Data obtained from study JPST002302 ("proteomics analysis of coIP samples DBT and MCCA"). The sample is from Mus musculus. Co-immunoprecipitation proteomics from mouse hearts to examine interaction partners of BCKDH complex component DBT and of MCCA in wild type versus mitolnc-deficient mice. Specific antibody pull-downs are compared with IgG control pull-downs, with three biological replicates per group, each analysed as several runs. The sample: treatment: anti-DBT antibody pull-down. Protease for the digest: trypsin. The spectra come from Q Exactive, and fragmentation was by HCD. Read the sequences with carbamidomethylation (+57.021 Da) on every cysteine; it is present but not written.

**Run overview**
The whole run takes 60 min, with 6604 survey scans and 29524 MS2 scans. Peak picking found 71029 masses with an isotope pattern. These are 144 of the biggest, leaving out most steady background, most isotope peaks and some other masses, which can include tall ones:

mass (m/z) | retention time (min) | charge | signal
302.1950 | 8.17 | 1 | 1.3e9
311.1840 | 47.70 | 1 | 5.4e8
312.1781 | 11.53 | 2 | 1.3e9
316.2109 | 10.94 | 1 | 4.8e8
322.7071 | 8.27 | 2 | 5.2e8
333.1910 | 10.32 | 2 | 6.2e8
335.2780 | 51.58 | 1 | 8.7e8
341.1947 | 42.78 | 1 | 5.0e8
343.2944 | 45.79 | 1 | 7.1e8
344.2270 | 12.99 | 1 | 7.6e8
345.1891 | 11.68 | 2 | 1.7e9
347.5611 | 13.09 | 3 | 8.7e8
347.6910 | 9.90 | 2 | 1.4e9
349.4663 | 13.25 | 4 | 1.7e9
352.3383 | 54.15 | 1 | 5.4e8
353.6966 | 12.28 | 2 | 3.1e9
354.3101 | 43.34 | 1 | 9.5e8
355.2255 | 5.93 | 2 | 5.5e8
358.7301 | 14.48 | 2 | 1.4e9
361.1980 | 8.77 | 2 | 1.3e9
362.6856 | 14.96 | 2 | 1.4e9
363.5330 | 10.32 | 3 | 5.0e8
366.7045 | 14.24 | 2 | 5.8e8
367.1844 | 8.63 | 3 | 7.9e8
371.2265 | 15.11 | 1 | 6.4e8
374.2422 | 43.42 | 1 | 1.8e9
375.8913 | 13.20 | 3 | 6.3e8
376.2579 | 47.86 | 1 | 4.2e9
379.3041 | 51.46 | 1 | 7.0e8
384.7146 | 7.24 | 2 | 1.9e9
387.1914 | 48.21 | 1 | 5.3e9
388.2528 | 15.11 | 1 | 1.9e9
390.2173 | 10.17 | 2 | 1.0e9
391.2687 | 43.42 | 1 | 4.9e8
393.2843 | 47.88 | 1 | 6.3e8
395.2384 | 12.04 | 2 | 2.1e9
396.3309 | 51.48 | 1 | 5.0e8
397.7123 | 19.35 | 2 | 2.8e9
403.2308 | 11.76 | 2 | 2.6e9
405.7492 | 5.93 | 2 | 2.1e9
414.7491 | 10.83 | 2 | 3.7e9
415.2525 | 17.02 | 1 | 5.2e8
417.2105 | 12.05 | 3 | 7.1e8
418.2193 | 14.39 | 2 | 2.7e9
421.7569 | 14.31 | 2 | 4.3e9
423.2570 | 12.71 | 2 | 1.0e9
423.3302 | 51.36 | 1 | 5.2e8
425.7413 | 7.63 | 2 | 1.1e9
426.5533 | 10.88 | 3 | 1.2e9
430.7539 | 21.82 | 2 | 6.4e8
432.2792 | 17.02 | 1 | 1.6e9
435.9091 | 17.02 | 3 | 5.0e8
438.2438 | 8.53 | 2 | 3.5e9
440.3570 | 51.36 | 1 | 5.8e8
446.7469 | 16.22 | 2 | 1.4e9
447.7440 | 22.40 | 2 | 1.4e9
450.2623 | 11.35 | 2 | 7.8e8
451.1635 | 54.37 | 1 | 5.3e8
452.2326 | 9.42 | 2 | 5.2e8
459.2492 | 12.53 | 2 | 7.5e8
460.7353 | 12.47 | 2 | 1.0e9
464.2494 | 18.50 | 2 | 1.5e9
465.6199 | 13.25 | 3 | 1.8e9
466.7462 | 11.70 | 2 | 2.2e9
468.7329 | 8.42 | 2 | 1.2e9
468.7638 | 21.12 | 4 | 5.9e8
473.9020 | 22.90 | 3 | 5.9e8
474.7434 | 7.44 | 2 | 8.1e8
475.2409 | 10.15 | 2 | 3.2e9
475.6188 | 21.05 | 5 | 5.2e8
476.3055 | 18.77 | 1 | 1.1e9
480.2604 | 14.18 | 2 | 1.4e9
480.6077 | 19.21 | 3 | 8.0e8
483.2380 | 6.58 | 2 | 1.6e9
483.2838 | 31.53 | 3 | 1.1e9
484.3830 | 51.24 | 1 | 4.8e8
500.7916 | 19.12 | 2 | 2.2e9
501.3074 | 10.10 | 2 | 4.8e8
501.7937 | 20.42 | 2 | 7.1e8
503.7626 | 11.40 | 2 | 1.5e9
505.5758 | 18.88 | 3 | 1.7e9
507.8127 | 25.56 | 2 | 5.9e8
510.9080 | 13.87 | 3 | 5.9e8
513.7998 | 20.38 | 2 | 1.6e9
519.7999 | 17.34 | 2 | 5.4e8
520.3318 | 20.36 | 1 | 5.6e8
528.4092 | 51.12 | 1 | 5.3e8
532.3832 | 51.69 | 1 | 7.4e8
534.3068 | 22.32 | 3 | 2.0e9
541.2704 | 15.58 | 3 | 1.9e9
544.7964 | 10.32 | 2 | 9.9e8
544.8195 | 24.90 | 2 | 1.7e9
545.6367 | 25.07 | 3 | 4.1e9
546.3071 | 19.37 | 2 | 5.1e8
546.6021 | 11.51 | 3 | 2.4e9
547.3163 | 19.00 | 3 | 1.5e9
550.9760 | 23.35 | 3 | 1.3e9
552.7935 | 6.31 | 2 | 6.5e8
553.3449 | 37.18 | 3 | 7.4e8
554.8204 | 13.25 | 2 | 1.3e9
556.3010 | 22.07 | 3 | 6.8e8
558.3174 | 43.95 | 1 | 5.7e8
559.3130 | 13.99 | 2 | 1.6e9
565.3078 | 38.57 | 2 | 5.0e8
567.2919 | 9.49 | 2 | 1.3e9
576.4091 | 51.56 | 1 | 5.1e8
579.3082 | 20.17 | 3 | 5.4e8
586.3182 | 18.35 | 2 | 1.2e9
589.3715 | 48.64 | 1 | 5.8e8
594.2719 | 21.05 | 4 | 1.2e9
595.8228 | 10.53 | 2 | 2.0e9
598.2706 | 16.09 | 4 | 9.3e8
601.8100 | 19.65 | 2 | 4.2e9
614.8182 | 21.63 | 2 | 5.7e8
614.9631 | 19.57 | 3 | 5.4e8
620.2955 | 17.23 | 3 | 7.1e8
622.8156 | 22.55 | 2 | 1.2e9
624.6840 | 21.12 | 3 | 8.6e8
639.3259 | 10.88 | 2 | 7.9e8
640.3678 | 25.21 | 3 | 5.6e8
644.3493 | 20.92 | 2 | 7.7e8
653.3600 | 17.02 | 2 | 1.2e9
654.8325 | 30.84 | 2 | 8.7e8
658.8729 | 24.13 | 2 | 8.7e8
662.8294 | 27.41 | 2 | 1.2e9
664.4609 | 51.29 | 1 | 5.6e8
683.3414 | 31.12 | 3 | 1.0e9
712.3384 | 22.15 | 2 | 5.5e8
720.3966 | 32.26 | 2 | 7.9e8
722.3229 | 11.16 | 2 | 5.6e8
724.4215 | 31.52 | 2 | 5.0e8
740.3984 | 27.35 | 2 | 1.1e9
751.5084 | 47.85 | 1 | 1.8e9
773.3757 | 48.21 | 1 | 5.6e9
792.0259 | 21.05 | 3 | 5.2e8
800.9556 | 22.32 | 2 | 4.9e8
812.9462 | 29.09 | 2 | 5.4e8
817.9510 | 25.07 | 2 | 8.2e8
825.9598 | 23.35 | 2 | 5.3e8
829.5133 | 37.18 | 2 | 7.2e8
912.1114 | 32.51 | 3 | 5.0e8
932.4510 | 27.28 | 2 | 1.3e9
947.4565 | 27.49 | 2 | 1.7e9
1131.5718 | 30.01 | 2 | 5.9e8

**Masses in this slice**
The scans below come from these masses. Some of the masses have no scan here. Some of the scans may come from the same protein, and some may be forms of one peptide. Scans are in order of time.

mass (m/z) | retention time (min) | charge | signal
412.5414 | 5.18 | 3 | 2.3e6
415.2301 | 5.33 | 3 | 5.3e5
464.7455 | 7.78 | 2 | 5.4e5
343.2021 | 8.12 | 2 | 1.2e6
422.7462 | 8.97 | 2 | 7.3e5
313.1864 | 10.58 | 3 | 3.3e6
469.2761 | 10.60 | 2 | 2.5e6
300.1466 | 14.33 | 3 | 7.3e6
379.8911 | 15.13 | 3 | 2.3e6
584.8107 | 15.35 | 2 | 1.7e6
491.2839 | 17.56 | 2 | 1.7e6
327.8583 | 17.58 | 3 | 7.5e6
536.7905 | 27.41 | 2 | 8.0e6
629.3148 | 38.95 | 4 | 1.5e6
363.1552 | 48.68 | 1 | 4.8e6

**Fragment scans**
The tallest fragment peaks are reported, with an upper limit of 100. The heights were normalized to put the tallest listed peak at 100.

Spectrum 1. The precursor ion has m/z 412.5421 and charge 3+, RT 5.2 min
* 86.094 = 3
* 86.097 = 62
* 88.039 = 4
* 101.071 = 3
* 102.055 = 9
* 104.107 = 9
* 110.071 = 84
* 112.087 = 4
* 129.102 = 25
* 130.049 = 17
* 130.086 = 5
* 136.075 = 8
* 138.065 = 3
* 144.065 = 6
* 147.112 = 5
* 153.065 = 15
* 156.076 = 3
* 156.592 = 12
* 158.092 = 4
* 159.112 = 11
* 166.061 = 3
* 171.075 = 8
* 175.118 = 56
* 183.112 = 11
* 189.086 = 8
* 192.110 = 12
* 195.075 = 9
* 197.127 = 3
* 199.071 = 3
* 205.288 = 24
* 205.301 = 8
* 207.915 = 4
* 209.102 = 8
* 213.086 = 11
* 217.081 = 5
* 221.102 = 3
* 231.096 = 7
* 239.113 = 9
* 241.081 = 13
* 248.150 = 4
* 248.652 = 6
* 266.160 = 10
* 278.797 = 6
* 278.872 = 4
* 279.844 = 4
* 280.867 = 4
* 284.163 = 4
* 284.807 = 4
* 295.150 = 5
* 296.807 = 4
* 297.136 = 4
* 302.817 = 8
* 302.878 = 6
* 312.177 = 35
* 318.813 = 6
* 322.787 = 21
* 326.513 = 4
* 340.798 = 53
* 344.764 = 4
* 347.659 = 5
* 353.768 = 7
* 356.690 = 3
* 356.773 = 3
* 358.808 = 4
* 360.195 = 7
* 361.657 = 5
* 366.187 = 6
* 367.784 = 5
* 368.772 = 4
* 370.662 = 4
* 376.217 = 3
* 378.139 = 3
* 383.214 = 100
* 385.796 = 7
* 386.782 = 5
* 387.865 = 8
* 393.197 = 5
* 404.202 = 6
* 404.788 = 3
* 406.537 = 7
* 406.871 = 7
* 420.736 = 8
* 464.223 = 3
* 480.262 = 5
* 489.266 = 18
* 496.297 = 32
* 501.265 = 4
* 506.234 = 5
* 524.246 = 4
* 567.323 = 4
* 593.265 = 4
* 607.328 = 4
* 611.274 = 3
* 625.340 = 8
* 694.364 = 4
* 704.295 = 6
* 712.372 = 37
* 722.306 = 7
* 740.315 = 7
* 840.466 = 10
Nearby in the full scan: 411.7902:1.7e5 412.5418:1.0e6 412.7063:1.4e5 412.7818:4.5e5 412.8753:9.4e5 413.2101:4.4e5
Identified fragments: nothing assigned
Assignment: no peptide assigned

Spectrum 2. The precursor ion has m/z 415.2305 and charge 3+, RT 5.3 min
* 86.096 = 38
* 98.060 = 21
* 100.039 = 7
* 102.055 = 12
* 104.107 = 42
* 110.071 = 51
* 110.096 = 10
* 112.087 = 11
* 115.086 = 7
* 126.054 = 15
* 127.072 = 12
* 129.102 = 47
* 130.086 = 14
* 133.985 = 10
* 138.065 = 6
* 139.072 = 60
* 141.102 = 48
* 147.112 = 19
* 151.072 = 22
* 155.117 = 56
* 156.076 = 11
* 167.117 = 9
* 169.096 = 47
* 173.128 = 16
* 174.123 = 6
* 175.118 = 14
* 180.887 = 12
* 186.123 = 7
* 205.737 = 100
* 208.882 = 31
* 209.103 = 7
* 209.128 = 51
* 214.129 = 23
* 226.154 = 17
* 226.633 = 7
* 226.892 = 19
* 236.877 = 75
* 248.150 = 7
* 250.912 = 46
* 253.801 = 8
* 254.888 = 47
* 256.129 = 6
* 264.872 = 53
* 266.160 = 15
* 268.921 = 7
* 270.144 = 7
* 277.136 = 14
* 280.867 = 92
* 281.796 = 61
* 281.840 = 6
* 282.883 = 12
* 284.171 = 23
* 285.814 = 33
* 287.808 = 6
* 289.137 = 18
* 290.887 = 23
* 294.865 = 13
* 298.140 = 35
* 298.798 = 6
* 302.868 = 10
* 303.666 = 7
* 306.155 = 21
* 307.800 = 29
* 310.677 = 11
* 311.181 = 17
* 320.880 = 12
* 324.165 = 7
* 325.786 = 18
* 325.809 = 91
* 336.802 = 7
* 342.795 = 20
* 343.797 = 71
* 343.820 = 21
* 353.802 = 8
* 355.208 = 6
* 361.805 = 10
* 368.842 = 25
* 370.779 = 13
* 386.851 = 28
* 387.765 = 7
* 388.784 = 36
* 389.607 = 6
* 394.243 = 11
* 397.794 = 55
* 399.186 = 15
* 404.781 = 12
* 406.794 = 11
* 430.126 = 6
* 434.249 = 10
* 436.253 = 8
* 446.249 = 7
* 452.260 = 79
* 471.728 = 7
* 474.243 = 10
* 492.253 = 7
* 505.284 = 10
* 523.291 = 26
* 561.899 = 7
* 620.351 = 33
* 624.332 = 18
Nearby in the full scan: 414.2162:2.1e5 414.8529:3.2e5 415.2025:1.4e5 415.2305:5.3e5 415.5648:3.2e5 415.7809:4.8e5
Identified fragments:
147.112  y1
284.171  y2
355.208  y3
452.260  y4
226.633  y4^2
620.351  y6
310.677  y6^2
98.060  b1
226.154  b2
394.243  b4
624.332  b6
129.102  y1-18
130.086  y1-17
266.160  y2-18
434.249  y4-18
209.128  b2-17
303.666  b6-18^2
102.055  immonium E
110.071  immonium H
Assignment: [Delta:H(2)C(2)]-AKPAETPAPAHK
Estimated confidence: moderate, 80%
Source protein: Dihydrolipoyllysine-residue succinyltransferase component of 2-oxoglutarate dehydrogenase complex, mitochondrial (Dlst, Q9D2G2), if the peptide is right

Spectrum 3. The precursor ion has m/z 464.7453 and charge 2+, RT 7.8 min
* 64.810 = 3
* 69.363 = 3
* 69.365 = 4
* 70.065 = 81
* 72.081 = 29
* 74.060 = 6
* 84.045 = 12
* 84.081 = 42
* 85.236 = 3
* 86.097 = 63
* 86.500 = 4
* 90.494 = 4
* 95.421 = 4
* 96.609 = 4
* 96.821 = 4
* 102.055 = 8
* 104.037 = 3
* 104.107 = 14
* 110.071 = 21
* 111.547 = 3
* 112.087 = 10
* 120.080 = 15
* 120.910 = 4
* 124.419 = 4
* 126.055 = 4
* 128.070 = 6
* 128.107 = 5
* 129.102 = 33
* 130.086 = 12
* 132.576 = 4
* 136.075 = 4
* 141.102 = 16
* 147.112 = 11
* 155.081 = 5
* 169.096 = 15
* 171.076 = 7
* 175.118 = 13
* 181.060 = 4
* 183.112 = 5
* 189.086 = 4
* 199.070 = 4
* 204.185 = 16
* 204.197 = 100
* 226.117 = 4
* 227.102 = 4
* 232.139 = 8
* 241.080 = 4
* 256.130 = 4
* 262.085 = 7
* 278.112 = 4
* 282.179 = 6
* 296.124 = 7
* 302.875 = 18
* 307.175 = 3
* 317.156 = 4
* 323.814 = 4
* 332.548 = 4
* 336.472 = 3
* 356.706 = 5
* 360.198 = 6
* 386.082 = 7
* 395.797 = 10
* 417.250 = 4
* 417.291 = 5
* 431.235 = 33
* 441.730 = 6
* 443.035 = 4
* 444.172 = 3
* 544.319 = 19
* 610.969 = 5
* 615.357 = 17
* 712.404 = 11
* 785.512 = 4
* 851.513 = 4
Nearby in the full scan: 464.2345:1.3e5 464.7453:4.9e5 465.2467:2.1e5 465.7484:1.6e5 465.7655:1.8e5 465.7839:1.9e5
Identified fragments:
175.118  y1
232.139  y2
360.198  y3
431.235  y4
544.319  y5
615.357  y6
712.404  y7
356.706  y7^2
199.070  b2-18
296.124  b3-18
102.055  a1
189.086  a2
256.130  internal SPA
282.179  internal PAI
70.065  immonium P
84.045  immonium E-18
86.097  immonium L/I
112.087  immonium R-17
Assignment: ESPAIAQGR
Estimated confidence: very high, 99%
Source protein: Histidine--tRNA ligase, mitochondrial (Hars2, Q99KK9)

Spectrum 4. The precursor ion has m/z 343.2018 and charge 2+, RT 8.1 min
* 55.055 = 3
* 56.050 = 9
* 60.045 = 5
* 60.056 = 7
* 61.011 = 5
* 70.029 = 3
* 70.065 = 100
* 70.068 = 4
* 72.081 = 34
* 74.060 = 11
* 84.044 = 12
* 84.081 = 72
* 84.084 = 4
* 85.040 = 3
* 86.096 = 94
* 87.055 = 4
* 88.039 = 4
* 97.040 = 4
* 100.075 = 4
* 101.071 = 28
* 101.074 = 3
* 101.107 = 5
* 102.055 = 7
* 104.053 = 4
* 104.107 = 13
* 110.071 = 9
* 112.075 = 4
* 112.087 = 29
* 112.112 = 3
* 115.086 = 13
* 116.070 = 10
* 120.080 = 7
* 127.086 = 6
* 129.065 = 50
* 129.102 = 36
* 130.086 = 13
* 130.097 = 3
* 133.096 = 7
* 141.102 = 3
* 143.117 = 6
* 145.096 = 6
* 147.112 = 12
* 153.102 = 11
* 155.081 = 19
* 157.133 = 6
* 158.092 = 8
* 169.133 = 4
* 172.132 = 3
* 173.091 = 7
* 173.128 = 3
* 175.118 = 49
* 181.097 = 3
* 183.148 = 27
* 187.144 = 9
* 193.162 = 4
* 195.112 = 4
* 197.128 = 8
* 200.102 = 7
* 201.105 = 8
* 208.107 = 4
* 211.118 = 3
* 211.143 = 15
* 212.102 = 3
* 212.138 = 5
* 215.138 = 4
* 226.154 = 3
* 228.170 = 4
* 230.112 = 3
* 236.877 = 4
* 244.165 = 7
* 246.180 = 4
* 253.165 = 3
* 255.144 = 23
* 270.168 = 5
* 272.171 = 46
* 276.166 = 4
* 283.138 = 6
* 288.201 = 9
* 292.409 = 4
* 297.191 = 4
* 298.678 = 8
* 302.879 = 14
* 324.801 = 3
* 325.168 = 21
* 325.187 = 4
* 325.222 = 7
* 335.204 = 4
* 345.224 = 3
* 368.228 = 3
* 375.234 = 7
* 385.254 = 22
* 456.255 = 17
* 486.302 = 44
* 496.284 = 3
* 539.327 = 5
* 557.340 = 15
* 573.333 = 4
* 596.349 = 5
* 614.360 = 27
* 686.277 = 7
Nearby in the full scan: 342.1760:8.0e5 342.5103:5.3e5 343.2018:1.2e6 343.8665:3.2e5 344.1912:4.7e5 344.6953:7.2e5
Identified fragments:
175.118  y1
272.171  y2
385.254  y3
486.302  y4
557.340  y5
614.360  y6
129.065  b2
200.102  b3
158.092  y1-17
255.144  y2-17
368.228  y3-17
539.327  y5-18
270.168  y5-18^2
596.349  y6-18
298.678  y6-18^2
283.138  b4-18
101.071  a2
145.096  internal AT-28
155.081  internal AT-18
173.091  internal AT
183.148  internal IP-28
187.144  internal TI-28
197.128  internal TI-18
211.143  internal IP
212.102  internal GAT-18
215.138  internal TI
230.112  internal GAT
70.065  immonium P
74.060  immonium T
86.096  immonium L/I
112.087  immonium R-17
Assignment: AGATIPR
Estimated confidence: very high, 99%
Source protein: Papilin (Papln, Q9EPX2)

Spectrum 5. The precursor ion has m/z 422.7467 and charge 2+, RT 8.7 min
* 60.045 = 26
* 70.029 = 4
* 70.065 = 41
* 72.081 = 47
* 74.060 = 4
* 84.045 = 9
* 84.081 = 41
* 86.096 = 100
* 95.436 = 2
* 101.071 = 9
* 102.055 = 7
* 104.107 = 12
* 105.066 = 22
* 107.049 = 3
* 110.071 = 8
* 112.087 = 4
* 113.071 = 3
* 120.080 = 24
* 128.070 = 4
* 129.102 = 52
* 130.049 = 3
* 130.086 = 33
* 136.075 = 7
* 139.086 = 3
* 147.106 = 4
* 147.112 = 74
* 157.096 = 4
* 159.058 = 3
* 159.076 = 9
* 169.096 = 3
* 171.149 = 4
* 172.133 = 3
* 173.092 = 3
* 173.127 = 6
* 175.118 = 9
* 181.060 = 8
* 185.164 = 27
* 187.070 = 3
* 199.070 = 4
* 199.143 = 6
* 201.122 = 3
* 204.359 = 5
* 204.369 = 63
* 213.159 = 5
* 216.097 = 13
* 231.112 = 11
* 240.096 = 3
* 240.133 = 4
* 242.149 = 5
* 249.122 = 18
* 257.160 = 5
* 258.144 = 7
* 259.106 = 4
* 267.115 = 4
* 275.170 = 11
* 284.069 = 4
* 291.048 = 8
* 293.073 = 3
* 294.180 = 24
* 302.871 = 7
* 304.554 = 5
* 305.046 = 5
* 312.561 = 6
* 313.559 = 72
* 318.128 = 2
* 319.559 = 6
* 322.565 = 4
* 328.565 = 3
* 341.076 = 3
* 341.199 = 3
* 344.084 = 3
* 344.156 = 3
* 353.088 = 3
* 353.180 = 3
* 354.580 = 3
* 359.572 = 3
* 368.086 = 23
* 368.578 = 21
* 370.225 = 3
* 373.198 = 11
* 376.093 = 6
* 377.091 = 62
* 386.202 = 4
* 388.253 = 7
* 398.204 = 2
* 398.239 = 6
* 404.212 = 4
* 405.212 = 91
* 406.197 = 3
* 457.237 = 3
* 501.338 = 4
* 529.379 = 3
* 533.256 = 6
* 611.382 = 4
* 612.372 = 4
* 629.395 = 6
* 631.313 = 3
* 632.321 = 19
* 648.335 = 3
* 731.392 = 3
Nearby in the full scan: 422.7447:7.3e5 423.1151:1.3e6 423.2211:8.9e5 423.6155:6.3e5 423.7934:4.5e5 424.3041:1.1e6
Identified fragments:
147.112  y1
275.170  y2
388.253  y3
501.338  y4
629.395  y5
216.097  b2
344.156  b3
457.237  b4
129.102  y1-18
130.086  y1-17
257.160  y2-18
258.144  y2-17
612.372  y5-17
199.070  b2-17
60.045  a1
84.045  immonium Q-17
84.081  immonium K-17
86.096  immonium L/I
101.071  immonium Q
Assignment: SQQLLQK
Estimated confidence: very high, 98%
Source protein: Myosin light chain kinase 3 (Mylk3, Q3UIZ8)

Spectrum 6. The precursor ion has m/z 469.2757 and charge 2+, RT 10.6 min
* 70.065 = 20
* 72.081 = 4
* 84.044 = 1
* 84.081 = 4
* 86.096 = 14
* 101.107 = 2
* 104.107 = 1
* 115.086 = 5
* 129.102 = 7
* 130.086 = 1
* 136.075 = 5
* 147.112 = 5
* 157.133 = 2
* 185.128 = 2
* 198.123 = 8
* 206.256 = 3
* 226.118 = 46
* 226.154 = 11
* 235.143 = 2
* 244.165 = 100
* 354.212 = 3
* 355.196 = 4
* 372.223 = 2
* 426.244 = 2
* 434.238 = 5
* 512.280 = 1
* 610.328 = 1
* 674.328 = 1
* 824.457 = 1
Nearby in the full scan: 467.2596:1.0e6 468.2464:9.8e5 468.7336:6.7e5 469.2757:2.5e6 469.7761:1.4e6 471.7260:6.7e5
Identified fragments:
147.112  y1
512.280  y4
824.457  y7
185.128  b2
129.102  y1-18
130.086  y1-17
157.133  a2
84.044  immonium Q-17
84.081  immonium K-17
86.096  immonium L/I
101.107  immonium K
Assignment: IAIQHLDK
Estimated confidence: high, 90%
Source protein: T-complex protein 1 subunit epsilon (Cct5, P80316)

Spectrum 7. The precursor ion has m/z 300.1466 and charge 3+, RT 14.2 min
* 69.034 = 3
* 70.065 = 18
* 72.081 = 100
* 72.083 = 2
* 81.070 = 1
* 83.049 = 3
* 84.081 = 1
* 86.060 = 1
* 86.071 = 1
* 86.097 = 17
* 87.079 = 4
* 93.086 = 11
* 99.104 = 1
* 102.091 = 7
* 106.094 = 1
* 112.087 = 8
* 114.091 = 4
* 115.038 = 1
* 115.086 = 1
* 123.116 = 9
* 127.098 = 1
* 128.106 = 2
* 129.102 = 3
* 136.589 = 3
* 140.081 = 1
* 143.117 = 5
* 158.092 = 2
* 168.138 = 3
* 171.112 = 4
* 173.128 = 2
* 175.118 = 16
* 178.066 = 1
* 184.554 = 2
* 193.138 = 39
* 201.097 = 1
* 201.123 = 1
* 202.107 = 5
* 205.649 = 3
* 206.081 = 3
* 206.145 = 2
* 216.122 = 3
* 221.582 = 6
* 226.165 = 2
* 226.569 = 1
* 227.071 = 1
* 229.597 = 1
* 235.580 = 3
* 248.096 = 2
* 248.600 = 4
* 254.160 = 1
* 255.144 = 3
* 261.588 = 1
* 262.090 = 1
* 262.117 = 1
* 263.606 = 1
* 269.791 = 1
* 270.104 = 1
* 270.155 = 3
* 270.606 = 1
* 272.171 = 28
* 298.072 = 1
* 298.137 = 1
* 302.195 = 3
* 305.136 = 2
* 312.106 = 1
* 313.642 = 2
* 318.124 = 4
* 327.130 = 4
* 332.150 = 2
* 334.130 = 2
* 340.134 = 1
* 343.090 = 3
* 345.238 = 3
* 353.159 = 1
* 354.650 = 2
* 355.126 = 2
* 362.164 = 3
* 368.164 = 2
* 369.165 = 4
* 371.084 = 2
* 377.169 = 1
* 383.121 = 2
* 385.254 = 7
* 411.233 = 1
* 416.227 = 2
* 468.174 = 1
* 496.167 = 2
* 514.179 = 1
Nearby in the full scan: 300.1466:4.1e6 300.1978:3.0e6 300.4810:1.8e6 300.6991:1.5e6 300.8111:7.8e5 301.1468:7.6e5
Identified fragments:
175.118  y1
171.112  b2
158.092  y1-17
143.117  a2
72.081  immonium V
86.097  immonium L/I
112.087  immonium R-17
Assignment: LGCM[Oxidation]FVR
Estimated confidence: low, 50%
Source protein: Alpha/beta hydrolase domain-containing protein 17C (Abhd17c, Q8VCV1), if the peptide is right

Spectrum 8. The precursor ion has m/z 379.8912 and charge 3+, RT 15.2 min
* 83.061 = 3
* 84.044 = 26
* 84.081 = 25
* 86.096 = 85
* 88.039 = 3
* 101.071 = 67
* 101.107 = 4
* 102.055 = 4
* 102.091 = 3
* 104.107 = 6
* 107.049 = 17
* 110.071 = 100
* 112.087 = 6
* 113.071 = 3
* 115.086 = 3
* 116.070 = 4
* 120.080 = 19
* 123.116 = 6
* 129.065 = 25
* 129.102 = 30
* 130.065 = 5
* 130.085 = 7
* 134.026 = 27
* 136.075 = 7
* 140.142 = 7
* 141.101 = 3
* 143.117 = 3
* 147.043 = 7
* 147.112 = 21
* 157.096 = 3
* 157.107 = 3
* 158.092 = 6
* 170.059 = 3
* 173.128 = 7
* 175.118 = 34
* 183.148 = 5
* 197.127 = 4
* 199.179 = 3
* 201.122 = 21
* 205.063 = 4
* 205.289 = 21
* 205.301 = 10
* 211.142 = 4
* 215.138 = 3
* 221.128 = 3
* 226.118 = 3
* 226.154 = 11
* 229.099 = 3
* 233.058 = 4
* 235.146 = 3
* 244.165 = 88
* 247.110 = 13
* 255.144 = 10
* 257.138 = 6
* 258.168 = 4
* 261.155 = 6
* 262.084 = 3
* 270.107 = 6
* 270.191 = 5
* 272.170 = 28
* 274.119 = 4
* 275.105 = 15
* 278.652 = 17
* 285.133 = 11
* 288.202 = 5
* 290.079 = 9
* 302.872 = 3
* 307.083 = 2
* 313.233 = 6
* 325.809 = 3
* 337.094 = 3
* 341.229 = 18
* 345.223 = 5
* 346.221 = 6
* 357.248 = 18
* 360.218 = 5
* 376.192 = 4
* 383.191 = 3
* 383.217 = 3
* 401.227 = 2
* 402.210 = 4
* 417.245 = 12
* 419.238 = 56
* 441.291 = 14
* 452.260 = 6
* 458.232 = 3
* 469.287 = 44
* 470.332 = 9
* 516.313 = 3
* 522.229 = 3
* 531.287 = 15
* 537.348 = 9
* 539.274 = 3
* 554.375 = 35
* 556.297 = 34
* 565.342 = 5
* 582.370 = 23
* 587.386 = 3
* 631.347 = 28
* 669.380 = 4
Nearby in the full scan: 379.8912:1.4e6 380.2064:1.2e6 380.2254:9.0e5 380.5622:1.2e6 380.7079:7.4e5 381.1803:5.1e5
Identified fragments:
175.118  y1
272.170  y2
419.238  y3
556.297  y4
278.652  y4^2
669.380  y5
270.191  b2
341.229  b3
469.287  b4
235.146  b4^2
582.370  b5
360.218  b6^2
157.107  y1-18
158.092  y1-17
255.144  y2-17
401.227  y3-18
402.210  y3-17
539.274  y4-17
452.260  b4-17
565.342  b5-17
313.233  a3
441.291  a4
554.375  a5
84.044  immonium Q-17
86.096  immonium L/I
101.071  immonium Q
110.071  immonium H
112.087  immonium R-17
120.080  immonium F
Assignment: RLAQIHFPR
Estimated confidence: very high, 99%
Source protein: Alpha-1-antitrypsin 1-3 (Serpina1c, Q00896) (or a close relative)

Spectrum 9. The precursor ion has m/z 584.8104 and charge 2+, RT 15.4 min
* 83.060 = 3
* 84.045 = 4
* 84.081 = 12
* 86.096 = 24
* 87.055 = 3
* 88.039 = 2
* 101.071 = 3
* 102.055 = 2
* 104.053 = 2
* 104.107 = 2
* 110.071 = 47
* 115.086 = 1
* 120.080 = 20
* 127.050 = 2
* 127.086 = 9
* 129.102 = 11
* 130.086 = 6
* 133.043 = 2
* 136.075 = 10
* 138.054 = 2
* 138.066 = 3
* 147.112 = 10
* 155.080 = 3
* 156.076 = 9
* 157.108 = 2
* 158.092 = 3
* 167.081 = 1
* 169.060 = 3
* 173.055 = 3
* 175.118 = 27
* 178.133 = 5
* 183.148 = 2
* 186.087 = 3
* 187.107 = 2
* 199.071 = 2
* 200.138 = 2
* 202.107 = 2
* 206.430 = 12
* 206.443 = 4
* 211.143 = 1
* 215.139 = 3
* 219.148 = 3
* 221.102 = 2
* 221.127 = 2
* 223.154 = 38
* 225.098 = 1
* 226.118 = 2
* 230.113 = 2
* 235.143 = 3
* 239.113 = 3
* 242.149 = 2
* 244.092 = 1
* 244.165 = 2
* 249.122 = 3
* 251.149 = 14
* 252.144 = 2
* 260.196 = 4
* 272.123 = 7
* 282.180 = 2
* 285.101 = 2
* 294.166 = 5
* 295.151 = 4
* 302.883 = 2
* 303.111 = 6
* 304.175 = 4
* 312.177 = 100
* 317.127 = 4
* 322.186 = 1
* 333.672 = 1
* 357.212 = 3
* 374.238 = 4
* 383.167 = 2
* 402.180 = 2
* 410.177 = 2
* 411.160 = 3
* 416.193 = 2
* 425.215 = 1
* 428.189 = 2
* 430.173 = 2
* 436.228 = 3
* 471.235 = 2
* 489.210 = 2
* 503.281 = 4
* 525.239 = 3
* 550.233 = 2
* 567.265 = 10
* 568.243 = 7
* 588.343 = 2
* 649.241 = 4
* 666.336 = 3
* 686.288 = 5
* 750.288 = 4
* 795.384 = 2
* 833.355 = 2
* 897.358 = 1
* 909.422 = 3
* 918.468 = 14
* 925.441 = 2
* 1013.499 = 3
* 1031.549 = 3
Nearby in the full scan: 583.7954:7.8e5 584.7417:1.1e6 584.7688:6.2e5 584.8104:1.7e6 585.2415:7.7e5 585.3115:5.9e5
Identified fragments:
147.112  y1
260.196  y2
374.238  y3
503.281  y4
918.468  y8
1031.549  y9
251.149  b2
322.186  b3
436.228  b4
567.265  b5
666.336  b6
333.672  b6^2
795.384  b7
909.422  b8
129.102  y1-18
130.086  y1-17
357.212  y3-17
304.175  b3-18
223.154  a2
317.127  internal ANM
416.193  internal ANMV
84.045  immonium E-18
84.081  immonium K-17
86.096  immonium L/I
87.055  immonium N
102.055  immonium E
104.053  immonium M
110.071  immonium H
Assignment: HIANMVENLK
Estimated confidence: very high, 99%
Source protein: E3 ubiquitin-protein ligase TRIM21 (Trim21, Q62191)

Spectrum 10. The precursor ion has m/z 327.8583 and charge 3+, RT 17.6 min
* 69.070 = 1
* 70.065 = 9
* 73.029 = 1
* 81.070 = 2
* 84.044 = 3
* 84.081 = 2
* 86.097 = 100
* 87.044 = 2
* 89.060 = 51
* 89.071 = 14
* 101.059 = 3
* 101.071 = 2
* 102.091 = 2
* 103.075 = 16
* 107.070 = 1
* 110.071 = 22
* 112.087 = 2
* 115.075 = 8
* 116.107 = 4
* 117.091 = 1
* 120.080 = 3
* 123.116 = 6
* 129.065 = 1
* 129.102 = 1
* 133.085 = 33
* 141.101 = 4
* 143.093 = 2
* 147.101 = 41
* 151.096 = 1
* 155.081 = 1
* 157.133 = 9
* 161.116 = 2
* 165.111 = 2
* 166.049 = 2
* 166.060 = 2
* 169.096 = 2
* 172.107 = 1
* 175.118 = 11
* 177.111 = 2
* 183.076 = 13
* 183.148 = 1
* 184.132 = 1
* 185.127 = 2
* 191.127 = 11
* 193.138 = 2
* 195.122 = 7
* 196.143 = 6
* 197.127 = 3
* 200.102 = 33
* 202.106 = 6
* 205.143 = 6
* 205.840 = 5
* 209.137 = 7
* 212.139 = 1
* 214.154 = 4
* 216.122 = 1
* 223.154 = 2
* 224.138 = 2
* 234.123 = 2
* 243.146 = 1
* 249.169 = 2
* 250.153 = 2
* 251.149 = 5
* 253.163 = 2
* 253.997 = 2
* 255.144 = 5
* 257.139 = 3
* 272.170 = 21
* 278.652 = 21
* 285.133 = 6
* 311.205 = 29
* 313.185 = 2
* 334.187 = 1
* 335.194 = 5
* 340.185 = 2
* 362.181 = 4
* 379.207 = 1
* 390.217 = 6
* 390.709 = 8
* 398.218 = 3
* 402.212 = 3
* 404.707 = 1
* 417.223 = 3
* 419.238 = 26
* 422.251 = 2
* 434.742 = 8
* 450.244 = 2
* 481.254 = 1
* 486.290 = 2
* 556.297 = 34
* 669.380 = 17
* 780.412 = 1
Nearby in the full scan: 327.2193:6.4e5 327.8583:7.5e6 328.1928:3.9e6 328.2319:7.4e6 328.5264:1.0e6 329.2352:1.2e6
Against scan 8, the neutral mass is about 156.10 Da lighter. Shared peaks include scan 8's y1, y2, y3, y4, y4^2 and y5. Moved by the same mass: scan 8's b3 to 185.127 (b2 here), b4 to 313.185 (b3 here).
Identified fragments:
175.118  y1
272.170  y2
419.238  y3
556.297  y4
278.652  y4^2
669.380  y5
335.194  y5^2
434.742  y7^2
185.127  b2
313.185  b3
255.144  y2-17
402.212  y3-17
780.412  y6-17
390.709  y6-17^2
157.133  a2
172.107  internal AQ-28
200.102  internal AQ
223.154  internal IH-28
251.149  internal IH
257.139  internal HF-28
285.133  internal HF
379.207  internal QIH
398.218  internal IHF
450.244  internal AQIH
70.065  immonium P
84.044  immonium Q-17
86.097  immonium L/I
101.071  immonium Q
110.071  immonium H
112.087  immonium R-17
120.080  immonium F
Assignment: LAQIHFPR
Estimated confidence: very high, 99%
Source protein: Alpha-1-antitrypsin 1-3 (Serpina1c, Q00896) (or a close relative)

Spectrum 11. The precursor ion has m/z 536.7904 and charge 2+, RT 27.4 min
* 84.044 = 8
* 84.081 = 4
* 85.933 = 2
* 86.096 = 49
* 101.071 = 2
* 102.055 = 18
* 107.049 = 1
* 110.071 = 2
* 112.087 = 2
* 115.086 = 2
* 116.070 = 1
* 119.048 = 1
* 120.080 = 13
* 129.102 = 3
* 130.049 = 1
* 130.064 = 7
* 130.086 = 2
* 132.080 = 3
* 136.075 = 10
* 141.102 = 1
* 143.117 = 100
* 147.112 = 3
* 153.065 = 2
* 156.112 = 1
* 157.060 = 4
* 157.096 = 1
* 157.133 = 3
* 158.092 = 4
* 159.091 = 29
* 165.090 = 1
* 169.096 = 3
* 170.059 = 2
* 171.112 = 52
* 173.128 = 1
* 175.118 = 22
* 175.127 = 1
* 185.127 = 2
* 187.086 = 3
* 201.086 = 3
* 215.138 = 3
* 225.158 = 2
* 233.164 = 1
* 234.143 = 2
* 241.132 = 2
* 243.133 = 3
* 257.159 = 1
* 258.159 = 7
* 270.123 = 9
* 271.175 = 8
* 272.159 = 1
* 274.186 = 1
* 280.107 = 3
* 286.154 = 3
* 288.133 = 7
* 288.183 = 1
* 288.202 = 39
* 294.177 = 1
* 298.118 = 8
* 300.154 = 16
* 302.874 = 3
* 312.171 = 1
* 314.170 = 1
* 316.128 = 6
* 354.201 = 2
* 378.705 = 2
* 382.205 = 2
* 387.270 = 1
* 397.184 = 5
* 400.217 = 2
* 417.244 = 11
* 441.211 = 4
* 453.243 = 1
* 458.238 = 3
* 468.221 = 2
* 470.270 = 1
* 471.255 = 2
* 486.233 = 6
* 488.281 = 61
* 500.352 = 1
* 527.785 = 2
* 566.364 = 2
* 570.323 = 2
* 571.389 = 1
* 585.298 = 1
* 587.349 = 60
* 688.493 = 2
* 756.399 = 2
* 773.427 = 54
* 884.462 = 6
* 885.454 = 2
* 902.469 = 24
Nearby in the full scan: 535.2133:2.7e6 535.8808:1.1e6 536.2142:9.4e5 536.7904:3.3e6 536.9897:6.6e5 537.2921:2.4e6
Identified fragments:
175.118  y1
288.202  y2
417.244  y3
488.281  y4
587.349  y5
294.177  y5^2
773.427  y6
902.469  y7
171.112  b2
300.154  b3
486.233  b4
585.298  b5
158.092  y1-17
271.175  y2-17
400.217  y3-17
470.270  y4-18
471.255  y4-17
570.323  y5-17
756.399  y6-17
378.705  y6-17^2
884.462  y7-18
468.221  b4-18
143.117  a2
272.159  a3
458.238  a4
527.785  p-18^2
201.086  internal AE
215.138  internal LE-28
243.133  internal LE
258.159  internal WV-28
286.154  internal WV
288.133  internal EW-28
298.118  internal EW-18
314.170  internal AEI
316.128  internal EW
84.044  immonium E-18
86.096  immonium L/I
102.055  immonium E
112.087  immonium R-17
159.091  immonium W
Assignment: GLEWVAEIR
Estimated confidence: very high, 99%
Source protein: Ig heavy chain V-III region A4 (P01796)

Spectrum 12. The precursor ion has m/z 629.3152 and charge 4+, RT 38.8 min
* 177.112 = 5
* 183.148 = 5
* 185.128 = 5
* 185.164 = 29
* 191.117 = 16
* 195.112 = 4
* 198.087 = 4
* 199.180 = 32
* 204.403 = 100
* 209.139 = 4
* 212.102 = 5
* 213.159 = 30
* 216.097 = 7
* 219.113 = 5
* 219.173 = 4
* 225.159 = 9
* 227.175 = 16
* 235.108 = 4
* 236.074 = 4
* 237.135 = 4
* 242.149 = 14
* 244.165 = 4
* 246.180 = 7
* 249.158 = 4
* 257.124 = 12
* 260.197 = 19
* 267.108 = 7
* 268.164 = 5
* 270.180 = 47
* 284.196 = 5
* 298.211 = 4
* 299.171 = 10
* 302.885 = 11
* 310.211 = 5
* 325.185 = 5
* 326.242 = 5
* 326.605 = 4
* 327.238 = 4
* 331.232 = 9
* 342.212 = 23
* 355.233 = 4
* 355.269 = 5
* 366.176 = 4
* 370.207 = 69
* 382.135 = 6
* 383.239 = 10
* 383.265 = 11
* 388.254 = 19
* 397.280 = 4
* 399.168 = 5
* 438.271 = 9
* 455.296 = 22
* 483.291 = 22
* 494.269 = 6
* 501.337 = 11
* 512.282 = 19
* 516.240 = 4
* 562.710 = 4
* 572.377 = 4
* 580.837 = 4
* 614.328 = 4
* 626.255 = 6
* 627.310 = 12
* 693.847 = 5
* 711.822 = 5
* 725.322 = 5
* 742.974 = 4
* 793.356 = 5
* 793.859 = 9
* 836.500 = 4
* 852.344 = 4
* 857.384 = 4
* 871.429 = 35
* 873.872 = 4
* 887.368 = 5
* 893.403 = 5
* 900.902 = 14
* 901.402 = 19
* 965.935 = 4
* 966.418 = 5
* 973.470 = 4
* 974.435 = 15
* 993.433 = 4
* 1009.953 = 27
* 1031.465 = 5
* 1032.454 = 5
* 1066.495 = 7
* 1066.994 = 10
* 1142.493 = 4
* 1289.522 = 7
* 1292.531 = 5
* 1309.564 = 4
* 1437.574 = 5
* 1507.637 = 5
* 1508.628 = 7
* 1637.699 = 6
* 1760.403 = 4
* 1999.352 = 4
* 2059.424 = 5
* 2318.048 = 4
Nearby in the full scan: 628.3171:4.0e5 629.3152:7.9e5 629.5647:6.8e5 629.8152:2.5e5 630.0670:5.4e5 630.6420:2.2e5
Identified fragments: nothing assigned
Assignment: unidentified

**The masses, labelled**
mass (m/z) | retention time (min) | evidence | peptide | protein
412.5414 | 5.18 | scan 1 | unassigned | -
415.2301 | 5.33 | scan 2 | [Delta:H(2)C(2)]-AKPAETPAPAHK (uncertain) | Dlst, if the peptide is right
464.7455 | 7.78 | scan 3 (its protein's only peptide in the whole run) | ESPAIAQGR | Hars2 (rests on one peptide)
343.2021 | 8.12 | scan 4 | AGATIPR | Papln
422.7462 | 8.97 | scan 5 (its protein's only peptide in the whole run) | SQQLLQK | Mylk3 (rests on one peptide)
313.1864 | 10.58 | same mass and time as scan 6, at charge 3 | IAIQHLDK | Cct5
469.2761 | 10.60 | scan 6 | IAIQHLDK | Cct5
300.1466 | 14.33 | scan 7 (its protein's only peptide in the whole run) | LGCM[Oxidation]FVR (only a guess) | Abhd17c, if the peptide is right (rests on one peptide)
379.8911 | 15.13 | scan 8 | RLAQIHFPR | Serpina1c (or a close relative)
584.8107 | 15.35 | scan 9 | HIANMVENLK | Trim21
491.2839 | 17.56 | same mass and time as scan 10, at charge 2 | LAQIHFPR | Serpina1c (or a close relative)
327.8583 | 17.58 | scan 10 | LAQIHFPR | Serpina1c (or a close relative)
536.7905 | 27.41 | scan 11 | GLEWVAEIR | Ig heavy chain V-III region A4 (P01796)
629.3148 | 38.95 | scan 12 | unassigned | -
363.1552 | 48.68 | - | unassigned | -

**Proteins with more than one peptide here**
- Scans 8 and 10: 2 peptides of Alpha-1-antitrypsin 1-3 (Serpina1c, Q00896). These scans cover residues 300-308 of its 412 residues. Each could also come from a close relative.